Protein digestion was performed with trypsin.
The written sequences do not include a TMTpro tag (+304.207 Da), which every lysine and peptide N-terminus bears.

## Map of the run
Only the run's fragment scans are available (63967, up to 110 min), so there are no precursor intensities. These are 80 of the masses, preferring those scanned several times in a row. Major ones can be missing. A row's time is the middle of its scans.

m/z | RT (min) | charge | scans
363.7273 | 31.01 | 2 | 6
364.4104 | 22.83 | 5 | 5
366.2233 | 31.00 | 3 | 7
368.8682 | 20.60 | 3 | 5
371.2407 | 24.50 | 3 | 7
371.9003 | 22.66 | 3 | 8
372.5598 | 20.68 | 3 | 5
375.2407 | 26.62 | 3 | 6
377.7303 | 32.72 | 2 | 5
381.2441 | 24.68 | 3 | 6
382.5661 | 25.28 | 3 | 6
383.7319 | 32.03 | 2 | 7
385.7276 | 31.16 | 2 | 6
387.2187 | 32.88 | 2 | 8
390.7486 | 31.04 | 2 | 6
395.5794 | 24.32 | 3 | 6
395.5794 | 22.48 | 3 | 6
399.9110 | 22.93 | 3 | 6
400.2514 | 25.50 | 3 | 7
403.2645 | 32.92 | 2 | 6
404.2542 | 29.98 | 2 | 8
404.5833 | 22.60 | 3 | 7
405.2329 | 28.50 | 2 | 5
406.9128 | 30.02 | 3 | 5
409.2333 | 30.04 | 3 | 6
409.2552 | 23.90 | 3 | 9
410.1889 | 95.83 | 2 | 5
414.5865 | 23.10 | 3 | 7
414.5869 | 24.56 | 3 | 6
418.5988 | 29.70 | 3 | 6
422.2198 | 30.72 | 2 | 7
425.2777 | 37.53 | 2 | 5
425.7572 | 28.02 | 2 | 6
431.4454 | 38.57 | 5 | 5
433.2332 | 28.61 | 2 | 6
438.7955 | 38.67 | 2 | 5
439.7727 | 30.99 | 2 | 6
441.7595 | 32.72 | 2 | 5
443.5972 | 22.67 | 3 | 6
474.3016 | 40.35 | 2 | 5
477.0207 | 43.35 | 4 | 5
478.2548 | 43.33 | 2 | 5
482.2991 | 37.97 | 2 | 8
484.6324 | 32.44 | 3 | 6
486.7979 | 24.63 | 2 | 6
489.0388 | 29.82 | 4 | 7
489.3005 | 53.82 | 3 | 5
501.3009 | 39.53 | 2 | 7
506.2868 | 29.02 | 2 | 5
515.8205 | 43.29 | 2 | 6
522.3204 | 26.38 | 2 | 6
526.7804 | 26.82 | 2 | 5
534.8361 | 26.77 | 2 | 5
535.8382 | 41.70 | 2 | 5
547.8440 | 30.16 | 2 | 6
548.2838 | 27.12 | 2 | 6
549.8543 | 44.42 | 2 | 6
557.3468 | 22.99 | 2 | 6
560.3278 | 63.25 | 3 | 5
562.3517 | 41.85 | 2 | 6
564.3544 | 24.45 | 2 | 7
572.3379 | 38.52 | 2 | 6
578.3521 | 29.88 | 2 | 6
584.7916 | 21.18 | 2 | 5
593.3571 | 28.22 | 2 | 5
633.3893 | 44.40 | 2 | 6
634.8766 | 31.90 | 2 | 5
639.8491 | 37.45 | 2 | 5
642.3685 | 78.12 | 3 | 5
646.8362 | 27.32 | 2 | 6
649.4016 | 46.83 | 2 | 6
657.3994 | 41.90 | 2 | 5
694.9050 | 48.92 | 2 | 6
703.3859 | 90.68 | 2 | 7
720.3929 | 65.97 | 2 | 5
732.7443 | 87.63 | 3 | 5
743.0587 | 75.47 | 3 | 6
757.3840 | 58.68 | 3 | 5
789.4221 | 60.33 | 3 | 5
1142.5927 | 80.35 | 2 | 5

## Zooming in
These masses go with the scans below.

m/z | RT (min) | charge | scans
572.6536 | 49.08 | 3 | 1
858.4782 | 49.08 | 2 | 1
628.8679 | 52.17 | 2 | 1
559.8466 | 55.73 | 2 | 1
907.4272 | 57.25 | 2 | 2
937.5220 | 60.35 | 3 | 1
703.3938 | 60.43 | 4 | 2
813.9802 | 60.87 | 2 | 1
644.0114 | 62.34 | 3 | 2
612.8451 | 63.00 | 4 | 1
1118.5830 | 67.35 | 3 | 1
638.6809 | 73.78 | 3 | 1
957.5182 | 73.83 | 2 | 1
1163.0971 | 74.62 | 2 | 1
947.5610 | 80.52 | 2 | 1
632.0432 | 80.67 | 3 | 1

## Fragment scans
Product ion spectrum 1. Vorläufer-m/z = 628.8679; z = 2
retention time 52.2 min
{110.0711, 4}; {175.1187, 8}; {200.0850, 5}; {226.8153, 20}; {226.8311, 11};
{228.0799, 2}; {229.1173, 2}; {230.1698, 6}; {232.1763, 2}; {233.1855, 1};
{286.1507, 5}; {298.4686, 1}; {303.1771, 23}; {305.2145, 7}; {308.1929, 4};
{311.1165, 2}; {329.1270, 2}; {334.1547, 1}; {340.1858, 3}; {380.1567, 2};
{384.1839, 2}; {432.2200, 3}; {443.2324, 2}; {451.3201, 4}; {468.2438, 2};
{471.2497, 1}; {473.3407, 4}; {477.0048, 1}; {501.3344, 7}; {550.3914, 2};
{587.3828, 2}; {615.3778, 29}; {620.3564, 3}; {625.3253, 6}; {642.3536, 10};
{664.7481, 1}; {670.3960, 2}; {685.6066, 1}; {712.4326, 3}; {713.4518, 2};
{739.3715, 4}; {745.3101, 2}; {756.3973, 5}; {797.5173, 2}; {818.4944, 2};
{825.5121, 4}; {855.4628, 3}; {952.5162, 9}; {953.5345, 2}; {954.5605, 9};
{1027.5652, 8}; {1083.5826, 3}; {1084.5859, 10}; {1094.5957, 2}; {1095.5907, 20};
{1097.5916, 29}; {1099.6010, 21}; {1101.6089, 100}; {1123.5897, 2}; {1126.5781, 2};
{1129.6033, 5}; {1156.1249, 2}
Peak identities: y(1) +R (175.1187); y(2) +Q (303.1771); y(3) +E (432.2200); y(5) +PL (642.3536); y(6) +N (756.3973); y(7) +V (855.4628); b(2) +PV (501.3344); b(3) +N (615.3778); b(4) +P (712.4326); b(5) +L (825.5121); b(6) +E (954.5605); y(2)-NH3 (286.1507); y(5)-NH3 (625.3253); y(6)-NH3 (739.3715); a(2) (473.3407); a(3) (587.3828); a(5) (797.5173); precursor-NH3²⁺ (620.3564); int. PLE (340.1858); int. PLEQ (468.2438); intact tag (305.2145)
Match: PVNPLEQR
How sure: confident

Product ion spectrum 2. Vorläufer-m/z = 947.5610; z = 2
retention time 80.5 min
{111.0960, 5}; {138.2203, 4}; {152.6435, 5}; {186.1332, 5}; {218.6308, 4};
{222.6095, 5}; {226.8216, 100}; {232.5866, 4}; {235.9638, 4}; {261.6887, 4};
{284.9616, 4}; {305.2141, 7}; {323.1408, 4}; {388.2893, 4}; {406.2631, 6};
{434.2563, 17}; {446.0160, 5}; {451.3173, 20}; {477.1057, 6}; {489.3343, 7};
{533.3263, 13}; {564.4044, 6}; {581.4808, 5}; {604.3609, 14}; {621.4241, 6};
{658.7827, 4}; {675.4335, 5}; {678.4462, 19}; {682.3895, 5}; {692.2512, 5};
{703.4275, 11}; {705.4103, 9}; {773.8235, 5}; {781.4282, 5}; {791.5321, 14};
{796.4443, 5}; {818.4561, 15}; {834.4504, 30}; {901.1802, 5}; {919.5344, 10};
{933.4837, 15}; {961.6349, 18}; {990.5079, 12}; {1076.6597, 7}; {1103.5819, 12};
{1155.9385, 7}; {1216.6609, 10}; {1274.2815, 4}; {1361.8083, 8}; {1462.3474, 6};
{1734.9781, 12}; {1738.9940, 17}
Peak identities: y(1) +K (451.3173); y(2) +L (564.4044); y(3) +G (621.4241); y(4) +G (678.4462); y(5) +L (791.5321); y(7) +GI (961.6349); y(8) +D (1076.6597); y(11) +AVD (1361.8083); b(1) +E (434.2563); b(2) +V (533.3263); b(3) +A (604.3609); b(4) +V (703.4275); b(5) +D (818.4561); b(6) +D (933.4837); b(7) +G (990.5079); b(8) +I (1103.5819); b(9) +L (1216.6609); a(1) (406.2631); a(4) (675.4335); intact tag (305.2141)
Match: EVAVDDGILGGLK
How sure: confident

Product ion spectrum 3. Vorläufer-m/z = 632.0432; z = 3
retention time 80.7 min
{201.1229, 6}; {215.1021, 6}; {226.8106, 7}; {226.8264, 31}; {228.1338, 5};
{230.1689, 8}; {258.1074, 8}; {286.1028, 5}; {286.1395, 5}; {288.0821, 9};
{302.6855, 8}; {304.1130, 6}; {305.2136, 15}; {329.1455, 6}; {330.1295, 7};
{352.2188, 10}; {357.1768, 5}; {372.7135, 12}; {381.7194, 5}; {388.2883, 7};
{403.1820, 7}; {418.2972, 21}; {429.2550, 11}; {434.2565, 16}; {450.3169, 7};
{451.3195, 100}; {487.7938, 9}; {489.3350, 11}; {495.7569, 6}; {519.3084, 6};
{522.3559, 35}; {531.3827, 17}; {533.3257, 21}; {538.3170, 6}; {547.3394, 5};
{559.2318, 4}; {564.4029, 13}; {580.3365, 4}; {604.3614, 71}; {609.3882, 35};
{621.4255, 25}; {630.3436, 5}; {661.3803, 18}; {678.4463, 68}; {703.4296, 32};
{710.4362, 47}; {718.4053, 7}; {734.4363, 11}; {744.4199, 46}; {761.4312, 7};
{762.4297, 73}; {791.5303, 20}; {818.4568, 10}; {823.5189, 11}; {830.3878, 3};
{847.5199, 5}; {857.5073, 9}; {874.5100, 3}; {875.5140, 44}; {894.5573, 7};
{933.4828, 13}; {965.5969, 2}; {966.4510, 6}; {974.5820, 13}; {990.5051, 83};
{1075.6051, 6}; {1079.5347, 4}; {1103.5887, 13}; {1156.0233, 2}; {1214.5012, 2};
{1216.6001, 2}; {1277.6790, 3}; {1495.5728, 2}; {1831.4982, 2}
Same neutral mass as scan 2, at another charge and at about the same time. Recurring here: scan 2's b(6), b(7), b(8), y(1), y(2), y(3), y(4) and y(5).
Peak identities: y(1) +K (451.3195); y(2) +L (564.4029); y(3) +G (621.4255); y(4) +G (678.4463); y(5) +L (791.5303); b(1) +E (434.2565); b(2) +V (533.3257); b(3) +A (604.3614); b(4) +V (703.4296); b(5) +D (818.4568); b(6) +D (933.4828); b(7) +G (990.5051); b(8) +I (1103.5887); int. VD (215.1021); int. LGG (228.1338); int. AVD (286.1395); int. DDG (288.0821); int. VDD (330.1295); intact tag (305.2136)
Match: EVAVDDGILGGLK
How sure: confident
Another precursor seems to contribute: IADGTIVTSDVADAAITSAK, charge 4, m/z 632.61; its peaks: b(2) (489.3350); y(2) (522.3559); y(3) (609.3882); b(4) (661.3803); y(4) (710.4362); b(5) (762.4297); y(5) (823.5189); b(6) (875.5140); y(6) (894.5573); y(7) (965.5969); b(7) (974.5820)

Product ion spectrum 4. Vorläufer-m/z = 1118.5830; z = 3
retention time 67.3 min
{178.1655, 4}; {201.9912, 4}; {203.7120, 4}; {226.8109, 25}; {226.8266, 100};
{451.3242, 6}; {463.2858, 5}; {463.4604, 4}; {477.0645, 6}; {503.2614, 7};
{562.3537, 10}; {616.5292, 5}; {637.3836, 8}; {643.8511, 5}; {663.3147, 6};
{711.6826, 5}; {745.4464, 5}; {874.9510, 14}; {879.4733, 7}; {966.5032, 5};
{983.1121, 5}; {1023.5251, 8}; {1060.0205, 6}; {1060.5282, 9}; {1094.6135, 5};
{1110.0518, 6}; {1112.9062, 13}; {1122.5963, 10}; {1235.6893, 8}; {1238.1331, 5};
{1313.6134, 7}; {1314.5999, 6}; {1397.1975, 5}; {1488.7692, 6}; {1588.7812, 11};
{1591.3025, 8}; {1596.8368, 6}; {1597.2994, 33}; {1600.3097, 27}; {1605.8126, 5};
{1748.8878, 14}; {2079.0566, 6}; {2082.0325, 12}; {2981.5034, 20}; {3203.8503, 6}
Peak identities: y(1) +K (451.3242); y(3) +GE (637.3836); y(10) (1488.7692); y(12) +PY (1748.8878); y(12)²⁺ (874.9510); y(15)²⁺ +NQQ (1060.0205); y(19)²⁺ (1238.1331); b(2) +GT (463.2858); b(3) +V (562.3537); b(6) +STE (879.4733); b(7) +S (966.5032); b(8) +G (1023.5251); b(9) +V (1122.5963); b(10) +L (1235.6893); precursor-NH3³⁺ (1112.9062); y(15)²⁺ isotope (1060.5282)
Match: GTVSTESGVLNQQPYGFNTRFEGEK
How sure: fairly confident

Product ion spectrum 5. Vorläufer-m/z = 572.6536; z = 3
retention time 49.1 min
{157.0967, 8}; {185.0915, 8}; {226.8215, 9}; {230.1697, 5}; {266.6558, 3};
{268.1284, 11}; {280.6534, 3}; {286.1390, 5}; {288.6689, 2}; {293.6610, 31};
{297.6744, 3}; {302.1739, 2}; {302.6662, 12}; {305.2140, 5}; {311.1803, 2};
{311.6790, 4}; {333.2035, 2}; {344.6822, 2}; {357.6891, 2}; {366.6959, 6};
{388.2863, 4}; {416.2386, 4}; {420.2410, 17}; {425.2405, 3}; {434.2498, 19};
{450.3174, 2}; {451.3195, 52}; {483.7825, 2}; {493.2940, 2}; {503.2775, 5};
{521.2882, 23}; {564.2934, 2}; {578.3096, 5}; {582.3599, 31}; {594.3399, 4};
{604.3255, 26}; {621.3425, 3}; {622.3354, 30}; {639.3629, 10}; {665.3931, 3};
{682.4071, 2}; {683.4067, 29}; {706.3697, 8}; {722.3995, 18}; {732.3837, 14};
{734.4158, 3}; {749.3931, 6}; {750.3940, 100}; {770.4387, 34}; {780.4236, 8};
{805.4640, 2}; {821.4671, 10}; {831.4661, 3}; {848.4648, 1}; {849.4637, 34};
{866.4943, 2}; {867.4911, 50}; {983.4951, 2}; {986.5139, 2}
Peak identities: y(1) +K (451.3195); y(2) +M (582.3599); y(3) +T (683.4067); y(4) +S (770.4387); y(5) +P (867.4911); y(5)²⁺ (434.2498); y(6)²⁺ +V (483.7825); b(1) +D (420.2410); b(2) +T (521.2882); b(3) +T (622.3354); b(4) +Q (750.3940); b(5) +V (849.4637); y(3)-H2O (665.3931); y(3)-H2O²⁺ (333.2035); y(5)-H2O²⁺ (425.2405); b(2)-H2O (503.2775); b(3)-H2O (604.3255); b(4)-H2O (732.3837); a(2) (493.2940); a(3) (594.3399); a(4) (722.3995); a(5) (821.4671); int. PS-CO (157.0967); int. PS (185.0915); int. PST-H2O (268.1284); int. PST (286.1390); intact tag (305.2140)
Match: DTTQVPSTMK
How sure: confident

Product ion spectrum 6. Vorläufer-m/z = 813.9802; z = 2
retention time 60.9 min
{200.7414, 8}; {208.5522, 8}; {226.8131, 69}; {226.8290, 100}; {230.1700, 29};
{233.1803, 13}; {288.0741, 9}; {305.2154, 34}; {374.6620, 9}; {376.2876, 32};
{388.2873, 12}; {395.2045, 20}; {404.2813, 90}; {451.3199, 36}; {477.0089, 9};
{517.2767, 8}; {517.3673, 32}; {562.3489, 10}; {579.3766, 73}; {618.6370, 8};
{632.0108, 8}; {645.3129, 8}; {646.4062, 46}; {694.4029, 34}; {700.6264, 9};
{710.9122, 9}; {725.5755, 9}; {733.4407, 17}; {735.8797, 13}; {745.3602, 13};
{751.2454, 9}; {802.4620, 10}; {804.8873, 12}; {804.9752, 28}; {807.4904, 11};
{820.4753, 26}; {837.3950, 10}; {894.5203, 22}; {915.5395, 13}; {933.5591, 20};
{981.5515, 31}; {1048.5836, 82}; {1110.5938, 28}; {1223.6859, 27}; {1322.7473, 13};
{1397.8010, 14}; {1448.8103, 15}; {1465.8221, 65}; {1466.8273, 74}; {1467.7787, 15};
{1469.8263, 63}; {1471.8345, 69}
Peak identities: y(1) +K (451.3199); y(2) +Q (579.3766); y(3) +D (694.4029); y(4) +I (807.4904); y(5) +S (894.5203); y(6) +S (981.5515); y(7) +E (1110.5938); y(8) +L (1223.6859); b(1) +V (404.2813); b(2) +L (517.3673); b(3) +E (646.4062); b(4) +S (733.4407); b(5) +S (820.4753); b(6) +I (933.5591); b(7) +D (1048.5836); y(2)-NH3 (562.3489); b(5)-H2O (802.4620); b(6)-H2O (915.5395); a(1) (376.2876); precursor-H2O²⁺ (804.9752); intact tag (305.2154)
Match: VLESSIDQK
How sure: confident

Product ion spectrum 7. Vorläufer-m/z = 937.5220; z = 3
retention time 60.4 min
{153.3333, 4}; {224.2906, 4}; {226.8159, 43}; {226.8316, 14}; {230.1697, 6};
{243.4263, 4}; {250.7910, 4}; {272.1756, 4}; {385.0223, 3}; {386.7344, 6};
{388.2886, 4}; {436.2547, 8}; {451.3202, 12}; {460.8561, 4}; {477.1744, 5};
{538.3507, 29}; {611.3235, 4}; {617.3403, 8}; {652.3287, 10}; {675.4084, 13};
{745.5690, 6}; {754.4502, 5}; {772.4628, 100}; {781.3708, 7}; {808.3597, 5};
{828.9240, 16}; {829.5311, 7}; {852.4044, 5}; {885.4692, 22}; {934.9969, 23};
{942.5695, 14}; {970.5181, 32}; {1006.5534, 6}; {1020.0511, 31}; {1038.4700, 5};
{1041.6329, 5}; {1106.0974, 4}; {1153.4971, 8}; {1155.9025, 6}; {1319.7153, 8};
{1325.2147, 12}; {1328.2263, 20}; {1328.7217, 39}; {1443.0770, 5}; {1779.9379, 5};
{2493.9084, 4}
Peak identities: y(1) +K (451.3202); y(2) +S (538.3507); y(3) +H (675.4084); y(4) +P (772.4628); y(4)²⁺ (386.7344); y(6) +AV (942.5695); y(7) +V (1041.6329); y(10)²⁺ +AKL (829.5311); b(1) +M (436.2547); b(3) +TD (652.3287); b(4) +E (781.3708); b(5) +A (852.4044); b(7) +GE (1038.4700); b(8) +D (1153.4971); b(10)²⁺ +AK (828.9240); b(11)²⁺ +L (885.4692); b(12)²⁺ +V (934.9969); b(13)²⁺ +A (970.5181); b(14)²⁺ +V (1020.0511); y(4)-H2O (754.4502)
Match: MTDEAGEDAKLVAVPHSK
How sure: confident

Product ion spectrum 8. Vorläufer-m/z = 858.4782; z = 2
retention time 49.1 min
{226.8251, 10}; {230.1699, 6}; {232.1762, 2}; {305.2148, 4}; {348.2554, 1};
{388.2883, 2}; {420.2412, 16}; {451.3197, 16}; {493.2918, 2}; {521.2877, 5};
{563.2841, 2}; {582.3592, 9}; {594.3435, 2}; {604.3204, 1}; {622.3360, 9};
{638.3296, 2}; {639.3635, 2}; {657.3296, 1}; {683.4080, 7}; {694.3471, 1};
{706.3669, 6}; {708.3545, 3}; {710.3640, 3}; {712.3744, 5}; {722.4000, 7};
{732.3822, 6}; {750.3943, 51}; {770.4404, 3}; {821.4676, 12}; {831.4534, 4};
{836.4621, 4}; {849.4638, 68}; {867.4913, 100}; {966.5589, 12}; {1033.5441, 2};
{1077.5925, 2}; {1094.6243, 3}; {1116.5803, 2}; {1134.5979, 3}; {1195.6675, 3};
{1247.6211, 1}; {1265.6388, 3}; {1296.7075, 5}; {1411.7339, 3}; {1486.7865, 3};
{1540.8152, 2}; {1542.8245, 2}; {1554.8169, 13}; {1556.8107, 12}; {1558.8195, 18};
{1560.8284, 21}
Same neutral mass as scan 5, in a different charge state and at about the same time. The peaks in common include that scan's b(3), b(4), b(5), y(1), y(2), y(3), y(4) and y(5).
Peak identities: y(1) +K (451.3197); y(2) +M (582.3592); y(3) +T (683.4080); y(4) +S (770.4404); y(5) +P (867.4913); y(6) +V (966.5589); y(7) +Q (1094.6243); y(8) +T (1195.6675); y(9) +T (1296.7075); b(1) +D (420.2412); b(2) +T (521.2877); b(3) +T (622.3360); b(4) +Q (750.3943); b(5) +V (849.4638); b(7) +PS (1033.5441); b(8) +T (1134.5979); b(9) +M (1265.6388); y(7)-NH3 (1077.5925); b(3)-H2O (604.3204); b(4)-H2O (732.3822); b(5)-H2O (831.4534); b(8)-H2O (1116.5803); b(9)-H2O (1247.6211); a(2) (493.2918); a(3) (594.3435); a(4) (722.4000); a(5) (821.4676); intact tag (305.2148)
Match: DTTQVPSTMK
How sure: confident

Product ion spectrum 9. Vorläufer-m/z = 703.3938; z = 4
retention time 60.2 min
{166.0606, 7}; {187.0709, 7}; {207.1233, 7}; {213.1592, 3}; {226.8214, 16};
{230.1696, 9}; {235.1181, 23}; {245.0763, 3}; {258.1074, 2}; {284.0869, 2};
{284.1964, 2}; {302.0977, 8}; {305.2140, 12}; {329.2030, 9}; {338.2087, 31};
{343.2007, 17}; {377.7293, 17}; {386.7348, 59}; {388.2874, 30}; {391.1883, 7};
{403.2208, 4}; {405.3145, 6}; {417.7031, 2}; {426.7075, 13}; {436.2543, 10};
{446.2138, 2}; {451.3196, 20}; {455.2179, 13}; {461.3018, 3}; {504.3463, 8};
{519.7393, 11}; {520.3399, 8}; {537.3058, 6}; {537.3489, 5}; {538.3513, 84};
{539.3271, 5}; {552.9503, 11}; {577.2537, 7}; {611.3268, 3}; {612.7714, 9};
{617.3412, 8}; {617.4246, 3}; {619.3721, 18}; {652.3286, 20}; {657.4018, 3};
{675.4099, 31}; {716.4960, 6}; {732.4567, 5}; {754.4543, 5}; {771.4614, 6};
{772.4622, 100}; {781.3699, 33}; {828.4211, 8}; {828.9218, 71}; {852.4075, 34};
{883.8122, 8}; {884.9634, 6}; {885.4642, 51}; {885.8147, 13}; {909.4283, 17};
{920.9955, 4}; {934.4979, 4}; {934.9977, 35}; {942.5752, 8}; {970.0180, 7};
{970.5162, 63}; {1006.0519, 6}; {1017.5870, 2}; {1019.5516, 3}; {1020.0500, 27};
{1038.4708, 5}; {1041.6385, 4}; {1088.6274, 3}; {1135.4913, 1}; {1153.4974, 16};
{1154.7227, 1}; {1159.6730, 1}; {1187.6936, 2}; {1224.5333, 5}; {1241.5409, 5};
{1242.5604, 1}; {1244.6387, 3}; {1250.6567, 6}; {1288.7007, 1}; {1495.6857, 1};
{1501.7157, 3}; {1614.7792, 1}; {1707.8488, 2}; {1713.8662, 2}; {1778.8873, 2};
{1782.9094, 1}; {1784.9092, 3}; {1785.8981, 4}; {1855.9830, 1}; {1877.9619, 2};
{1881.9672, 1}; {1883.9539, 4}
Same neutral mass as scan 7, at another charge and at about the same time. The peaks in common include scan 7's b(14)²⁺, y(1), y(2), y(3), y(4), y(4)²⁺, y(6) and y(7).
Peak identities: y(1) +K (451.3196); y(2) +S (538.3513); y(3) +H (675.4099); y(3)²⁺ (338.2087); y(4) +P (772.4622); y(4)²⁺ (386.7348); y(6) +AV (942.5752); y(7) +V (1041.6385); y(8) +L (1154.7227); b(1) +M (436.2543); b(2) +T (537.3058); b(3) +D (652.3286); b(4) +E (781.3699); b(5) +A (852.4075); b(6) +G (909.4283); b(7) +E (1038.4708); b(8) +D (1153.4974); b(9) +A (1224.5333); b(10)²⁺ +K (828.9218); b(11)²⁺ +L (885.4642); b(12)²⁺ +V (934.9977); b(13)²⁺ +A (970.5162); b(14)²⁺ +V (1020.0500); y(2)-H2O (520.3399); y(3)-H2O (657.4018); y(3)-H2O²⁺ (329.2030); y(4)-H2O (754.4543); y(4)-H2O²⁺ (377.7293); b(8)-H2O (1135.4913); int. GE (187.0709); int. PH-CO (207.1233); int. LV (213.1592); int. PH (235.1181); int. DE (245.0763); int. EAG (258.1074); int. GED-H2O (284.0869); int. LVA (284.1964); int. GED (302.0977); int. AK (504.3463); int. DAK (619.3721); int. AKLV (716.4960); int. DAKL (732.4567); intact tag (305.2140)
Match: MTDEAGEDAKLVAVPHSK
How sure: confident

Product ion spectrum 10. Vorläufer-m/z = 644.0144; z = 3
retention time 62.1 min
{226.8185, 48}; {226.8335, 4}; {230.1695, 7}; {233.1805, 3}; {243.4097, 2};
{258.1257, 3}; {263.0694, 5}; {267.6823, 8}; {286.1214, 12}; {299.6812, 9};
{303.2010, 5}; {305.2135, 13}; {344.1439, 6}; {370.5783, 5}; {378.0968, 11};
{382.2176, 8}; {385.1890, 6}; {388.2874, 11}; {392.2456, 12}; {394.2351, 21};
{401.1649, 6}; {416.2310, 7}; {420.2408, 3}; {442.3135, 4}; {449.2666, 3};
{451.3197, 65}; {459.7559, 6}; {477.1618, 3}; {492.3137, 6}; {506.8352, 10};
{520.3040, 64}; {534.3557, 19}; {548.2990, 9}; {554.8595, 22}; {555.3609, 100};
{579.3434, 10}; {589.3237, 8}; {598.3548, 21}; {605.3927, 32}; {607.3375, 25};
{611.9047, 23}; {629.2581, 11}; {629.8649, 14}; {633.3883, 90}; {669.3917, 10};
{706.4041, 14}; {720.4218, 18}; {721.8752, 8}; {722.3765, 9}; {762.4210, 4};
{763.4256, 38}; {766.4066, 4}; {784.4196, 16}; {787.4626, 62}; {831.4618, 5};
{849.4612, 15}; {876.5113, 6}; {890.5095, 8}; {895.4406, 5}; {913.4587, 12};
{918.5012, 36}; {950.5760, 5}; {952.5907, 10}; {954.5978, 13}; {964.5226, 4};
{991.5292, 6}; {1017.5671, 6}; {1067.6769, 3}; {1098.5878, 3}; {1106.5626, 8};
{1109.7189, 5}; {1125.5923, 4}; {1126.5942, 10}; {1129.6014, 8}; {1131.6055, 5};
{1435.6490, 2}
Peak identities: y(1) +K (451.3197); y(2) +M[Oxidation] (598.3548); y(2)²⁺ (299.6812); y(3) +A (669.3917); y(4) +D (784.4196); y(5) +E (913.4587); b(1) +S (392.2456); b(2) +Q (520.3040); b(3) +L (633.3883); b(5) +PG (787.4626); b(6) +M (918.5012); b(7) +V (1017.5671); y(2)-CH4SO (534.3557); y(2)-CH4SO²⁺ (267.6823); y(4)-CH4SO (720.4218); y(4)-H2O (766.4066); y(5)-CH4SO (849.4612); a(2) (492.3137); a(3) (605.3927); a(6) (890.5095); int. PGM (286.1214); int. VED (344.1439); int. PGMV (385.1890); int. PGMVED (629.2581); intact tag (305.2135)
Match: SQLPGMVEDAM[Oxidation]K
How sure: confident
Another precursor seems to contribute: SGASVGIDDM[Oxidation]VIPEKK, charge 4, m/z 644.37; its peaks: b(2) (449.2666); b(4) (607.3375); b(5) (706.4041); b(6) (763.4256); b(7) (876.5113); b(9) (1106.5626); y(4) (1109.7189)

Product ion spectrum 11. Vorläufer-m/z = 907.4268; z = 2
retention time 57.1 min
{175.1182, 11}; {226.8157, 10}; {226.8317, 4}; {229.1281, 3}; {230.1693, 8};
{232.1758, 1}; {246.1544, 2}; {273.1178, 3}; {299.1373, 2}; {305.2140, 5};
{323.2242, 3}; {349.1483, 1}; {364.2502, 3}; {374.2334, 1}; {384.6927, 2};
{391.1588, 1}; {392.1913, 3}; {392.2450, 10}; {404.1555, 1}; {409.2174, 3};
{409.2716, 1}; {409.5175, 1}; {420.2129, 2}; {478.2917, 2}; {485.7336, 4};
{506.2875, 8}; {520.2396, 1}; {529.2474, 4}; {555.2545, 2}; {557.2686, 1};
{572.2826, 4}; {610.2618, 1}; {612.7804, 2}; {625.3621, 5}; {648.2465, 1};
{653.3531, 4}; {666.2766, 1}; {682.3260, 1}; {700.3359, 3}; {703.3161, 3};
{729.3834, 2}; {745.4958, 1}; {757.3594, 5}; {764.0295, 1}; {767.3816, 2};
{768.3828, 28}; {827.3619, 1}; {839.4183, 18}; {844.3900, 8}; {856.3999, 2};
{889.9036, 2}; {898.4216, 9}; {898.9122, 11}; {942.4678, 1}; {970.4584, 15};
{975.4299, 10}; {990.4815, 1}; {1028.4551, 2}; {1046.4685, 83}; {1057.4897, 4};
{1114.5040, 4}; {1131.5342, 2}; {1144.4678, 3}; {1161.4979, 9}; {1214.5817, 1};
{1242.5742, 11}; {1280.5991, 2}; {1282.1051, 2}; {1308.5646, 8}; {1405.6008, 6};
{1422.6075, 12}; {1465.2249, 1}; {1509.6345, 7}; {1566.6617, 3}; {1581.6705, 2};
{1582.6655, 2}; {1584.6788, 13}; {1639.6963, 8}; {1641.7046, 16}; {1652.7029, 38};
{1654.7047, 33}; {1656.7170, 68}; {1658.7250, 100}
Peak identities: y(1) +R (175.1182); y(2) +A (246.1544); y(3) +Y (409.2174); y(4) +Y (572.2826); y(5) +Q (700.3359); y(6) +G (757.3594); y(7) +S (844.3900); y(8) +M (975.4299); y(9) +A (1046.4685); y(10) +D (1161.4979); y(11) +F (1308.5646); y(12) +N (1422.6075); b(1) +S (392.2450); b(2) +N (506.2875); b(3) +F (653.3531); b(4) +D (768.3828); b(5) +A (839.4183); b(6) +M (970.4584); b(7) +S (1057.4897); b(8) +G (1114.5040); b(9) +Q (1242.5742); y(2)-NH3 (229.1281); y(3)-NH3 (392.1913); y(4)-NH3 (555.2545); y(7)-NH3 (827.3619); y(9)-H2O (1028.4551); y(10)-NH3 (1144.4678); a(1) (364.2502); a(2) (478.2917); a(3) (625.3621); a(6) (942.4678); a(9) (1214.5817); precursor-H2O²⁺ (898.4216); precursor-NH3²⁺ (898.9122); int. SGQ (273.1178); int. GQY (349.1483); int. MSGQ (404.1555); intact tag (305.2140)
Match: SNFDAMSGQYYAR
How sure: confident

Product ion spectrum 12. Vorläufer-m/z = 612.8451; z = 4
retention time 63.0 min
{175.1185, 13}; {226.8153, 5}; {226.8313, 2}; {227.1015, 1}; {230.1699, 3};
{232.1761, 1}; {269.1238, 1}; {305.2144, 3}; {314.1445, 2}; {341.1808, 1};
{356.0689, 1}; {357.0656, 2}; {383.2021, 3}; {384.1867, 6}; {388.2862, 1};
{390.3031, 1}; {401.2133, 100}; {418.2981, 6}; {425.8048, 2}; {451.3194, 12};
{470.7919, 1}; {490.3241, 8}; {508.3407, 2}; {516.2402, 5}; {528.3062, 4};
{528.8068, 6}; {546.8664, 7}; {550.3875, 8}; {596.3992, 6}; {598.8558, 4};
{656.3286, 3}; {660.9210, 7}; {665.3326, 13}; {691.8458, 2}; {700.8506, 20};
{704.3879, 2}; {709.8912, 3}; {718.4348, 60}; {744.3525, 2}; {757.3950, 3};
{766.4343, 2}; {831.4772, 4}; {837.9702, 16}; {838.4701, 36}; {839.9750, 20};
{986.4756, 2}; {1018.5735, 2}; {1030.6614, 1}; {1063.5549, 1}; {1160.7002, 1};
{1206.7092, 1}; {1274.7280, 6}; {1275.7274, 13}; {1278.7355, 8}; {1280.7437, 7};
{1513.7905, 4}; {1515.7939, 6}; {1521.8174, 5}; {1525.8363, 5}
Peak identities: y(1) +K (451.3194); y(2) +V (550.3875); b(1) +I (418.2981); b(10)²⁺ (665.3326); b(11)²⁺ +A (700.8506); b(12) +I (1513.7905); b(12)²⁺ (757.3950); y(7)-H2O (1030.6614); y(11)-H2O²⁺ (709.8912); b(10)-H2O²⁺ (656.3286); b(11)-H2O²⁺ (691.8458); a(1) (390.3031); intact tag (305.2144)
Match: IAVEGHTDSDAIQSGLVK
How sure: fairly confident
Another precursor seems to contribute: IKELVEDPER, charge 3, m/z 612.70; its peaks: y(1) (175.1185); y(3) (401.2133); y(4) (516.2402); y(6) (744.3525); y(8) (986.4756)

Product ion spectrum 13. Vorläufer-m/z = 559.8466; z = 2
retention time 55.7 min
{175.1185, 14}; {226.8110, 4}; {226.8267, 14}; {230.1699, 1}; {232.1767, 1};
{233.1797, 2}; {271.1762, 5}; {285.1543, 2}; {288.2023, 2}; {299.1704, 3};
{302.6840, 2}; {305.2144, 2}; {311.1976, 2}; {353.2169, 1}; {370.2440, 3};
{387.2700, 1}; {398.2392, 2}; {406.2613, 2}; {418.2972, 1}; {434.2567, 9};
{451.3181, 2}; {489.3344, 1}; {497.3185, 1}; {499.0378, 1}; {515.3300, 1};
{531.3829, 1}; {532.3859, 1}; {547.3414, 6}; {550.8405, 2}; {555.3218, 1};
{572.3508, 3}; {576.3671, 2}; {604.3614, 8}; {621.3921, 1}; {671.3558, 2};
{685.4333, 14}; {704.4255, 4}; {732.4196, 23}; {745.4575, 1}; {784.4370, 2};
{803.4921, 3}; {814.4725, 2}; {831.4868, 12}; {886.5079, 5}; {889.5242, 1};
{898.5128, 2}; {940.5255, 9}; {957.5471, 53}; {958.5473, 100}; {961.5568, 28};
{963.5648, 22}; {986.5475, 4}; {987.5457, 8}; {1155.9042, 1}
Peak identities: y(1) +R (175.1185); y(2) +L (288.2023); y(3) +V (387.2700); y(4) +Q (515.3300); y(5) +G (572.3508); y(6) +I (685.4333); b(1) +E (434.2567); b(2) +I (547.3414); b(3) +G (604.3614); b(4) +Q (732.4196); b(5) +V (831.4868); y(2)-NH3 (271.1762); y(3)-NH3 (370.2440); y(4)-H2O (497.3185); y(5)-NH3 (555.3218); a(1) (406.2613); a(3) (576.3671); a(4) (704.4255); a(5) (803.4921); precursor-H2O²⁺ (550.8405); int. GQV (285.1543); int. IGQ (299.1704); int. IGQV (398.2392); intact tag (305.2144)
Match: EIGQVLR
How sure: confident

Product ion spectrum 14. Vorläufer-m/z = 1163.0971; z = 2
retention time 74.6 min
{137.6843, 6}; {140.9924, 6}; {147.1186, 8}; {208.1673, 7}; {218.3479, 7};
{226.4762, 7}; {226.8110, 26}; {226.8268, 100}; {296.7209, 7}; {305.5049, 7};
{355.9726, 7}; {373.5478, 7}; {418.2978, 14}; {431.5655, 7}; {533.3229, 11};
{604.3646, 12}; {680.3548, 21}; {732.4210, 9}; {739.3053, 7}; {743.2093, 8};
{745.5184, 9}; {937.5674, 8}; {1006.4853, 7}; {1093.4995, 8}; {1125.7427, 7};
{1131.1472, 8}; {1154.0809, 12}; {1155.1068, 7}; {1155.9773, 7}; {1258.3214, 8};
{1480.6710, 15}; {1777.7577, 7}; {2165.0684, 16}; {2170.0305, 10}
Peak identities: y(5) (680.3548); y(8) +PND (1006.4853); y(9) +S (1093.4995); y(13) (1480.6710); b(1) +I (418.2978); b(2) +D (533.3229); b(3) +A (604.3646); b(4) +Q (732.4210); precursor-H2O²⁺ (1154.0809)
Match: IDAQISNSVSPNDFQMVR
How sure: fairly confident

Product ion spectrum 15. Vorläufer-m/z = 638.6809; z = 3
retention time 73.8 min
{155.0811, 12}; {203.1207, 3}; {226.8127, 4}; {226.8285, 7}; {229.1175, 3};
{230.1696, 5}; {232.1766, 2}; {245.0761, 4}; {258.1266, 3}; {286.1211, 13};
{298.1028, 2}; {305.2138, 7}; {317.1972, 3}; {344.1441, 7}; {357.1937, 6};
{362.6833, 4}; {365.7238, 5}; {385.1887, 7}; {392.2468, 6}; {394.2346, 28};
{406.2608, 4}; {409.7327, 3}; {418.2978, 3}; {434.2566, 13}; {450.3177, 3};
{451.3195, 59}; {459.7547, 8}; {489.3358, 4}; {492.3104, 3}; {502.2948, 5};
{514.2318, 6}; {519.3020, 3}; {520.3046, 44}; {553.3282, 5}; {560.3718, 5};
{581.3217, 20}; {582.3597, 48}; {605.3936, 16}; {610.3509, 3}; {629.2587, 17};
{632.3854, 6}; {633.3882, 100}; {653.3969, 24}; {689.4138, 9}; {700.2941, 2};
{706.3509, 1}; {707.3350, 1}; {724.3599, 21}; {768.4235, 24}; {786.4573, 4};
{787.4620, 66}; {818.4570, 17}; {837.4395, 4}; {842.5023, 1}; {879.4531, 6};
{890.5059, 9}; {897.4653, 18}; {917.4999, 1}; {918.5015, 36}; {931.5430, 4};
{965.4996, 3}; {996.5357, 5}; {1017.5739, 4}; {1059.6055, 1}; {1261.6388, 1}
Compared with scan 10, the neutral mass is about 16.00 Da lighter. The peaks in common include that scan's b(1), b(2), b(3), b(5), b(6), b(7) and y(1). Moved by the same mass: scan 10's y(2) to 582.3597, y(3) to 653.3969, y(4) to 768.4235, y(5) to 897.4653.
Peak identities: y(1) +K (451.3195); y(2) +M (582.3597); y(3) +A (653.3969); y(4) +D (768.4235); y(5) +E (897.4653); y(6) +V (996.5357); b(1) +S (392.2468); b(2) +Q (520.3046); b(3) +L (633.3882); b(5) +PG (787.4620); b(6) +M (918.5015); b(7) +V (1017.5739); b(9) +ED (1261.6388); y(5)-H2O (879.4531); b(2)-H2O (502.2948); a(2) (492.3104); a(3) (605.3936); a(6) (890.5059); int. PG (155.0811); int. VE (229.1175); int. ED (245.0761); int. PGM (286.1211); int. VED (344.1441); int. PGMV (385.1887); int. PGMVE (514.2318); int. PGMVED (629.2587); intact tag (305.2138)
Match: SQLPGMVEDAMK
How sure: confident

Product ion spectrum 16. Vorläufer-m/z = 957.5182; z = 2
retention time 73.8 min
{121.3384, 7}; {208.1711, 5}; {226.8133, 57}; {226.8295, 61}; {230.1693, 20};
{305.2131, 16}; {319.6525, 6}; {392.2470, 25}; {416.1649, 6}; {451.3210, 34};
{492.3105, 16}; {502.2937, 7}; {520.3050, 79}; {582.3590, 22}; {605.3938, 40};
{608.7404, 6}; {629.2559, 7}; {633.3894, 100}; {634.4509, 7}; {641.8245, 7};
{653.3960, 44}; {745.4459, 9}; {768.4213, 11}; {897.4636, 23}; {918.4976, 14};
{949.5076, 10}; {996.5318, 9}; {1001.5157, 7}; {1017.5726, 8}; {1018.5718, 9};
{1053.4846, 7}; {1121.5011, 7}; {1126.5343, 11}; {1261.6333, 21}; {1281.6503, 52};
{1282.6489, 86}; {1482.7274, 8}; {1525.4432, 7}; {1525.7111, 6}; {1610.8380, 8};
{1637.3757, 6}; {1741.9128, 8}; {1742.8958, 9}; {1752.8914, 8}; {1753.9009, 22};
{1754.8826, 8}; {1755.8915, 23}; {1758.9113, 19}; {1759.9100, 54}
The same neutral mass as scan 15, in a different charge state and at about the same time. Shared peaks include that scan's b(7), b(9), y(1), y(2), y(3), y(4), y(5) and y(6).
Peak identities: y(1) +K (451.3210); y(2) +M (582.3590); y(3) +A (653.3960); y(4) +D (768.4213); y(5) +E (897.4636); y(6) +V (996.5318); y(9) +PGM (1281.6503); b(1) +S (392.2470); b(2) +Q (520.3050); b(3) +L (633.3894); b(6) +PGM (918.4976); b(7) +V (1017.5726); b(9) +ED (1261.6333); b(2)-H2O (502.2937); a(2) (492.3105); a(3) (605.3938); int. PGMVED (629.2559); intact tag (305.2131); b(7) isotope (1018.5718)
Match: SQLPGMVEDAMK
How sure: confident

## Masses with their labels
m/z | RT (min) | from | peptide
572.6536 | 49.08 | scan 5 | DTTQVPSTMK
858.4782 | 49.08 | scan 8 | DTTQVPSTMK
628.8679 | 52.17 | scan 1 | PVNPLEQR
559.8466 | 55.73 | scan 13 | EIGQVLR
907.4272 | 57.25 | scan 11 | SNFDAMSGQYYAR
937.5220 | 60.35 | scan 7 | MTDEAGEDAKLVAVPHSK
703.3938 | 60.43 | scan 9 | MTDEAGEDAKLVAVPHSK
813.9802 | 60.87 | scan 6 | VLESSIDQK
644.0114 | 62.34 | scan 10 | SQLPGMVEDAM[Oxidation]K
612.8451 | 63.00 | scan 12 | IAVEGHTDSDAIQSGLVK
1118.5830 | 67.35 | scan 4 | GTVSTESGVLNQQPYGFNTRFEGEK
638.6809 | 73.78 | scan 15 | SQLPGMVEDAMK
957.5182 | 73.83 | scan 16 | SQLPGMVEDAMK
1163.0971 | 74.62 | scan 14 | IDAQISNSVSPNDFQMVR
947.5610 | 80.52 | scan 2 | EVAVDDGILGGLK
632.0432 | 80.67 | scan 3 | EVAVDDGILGGLK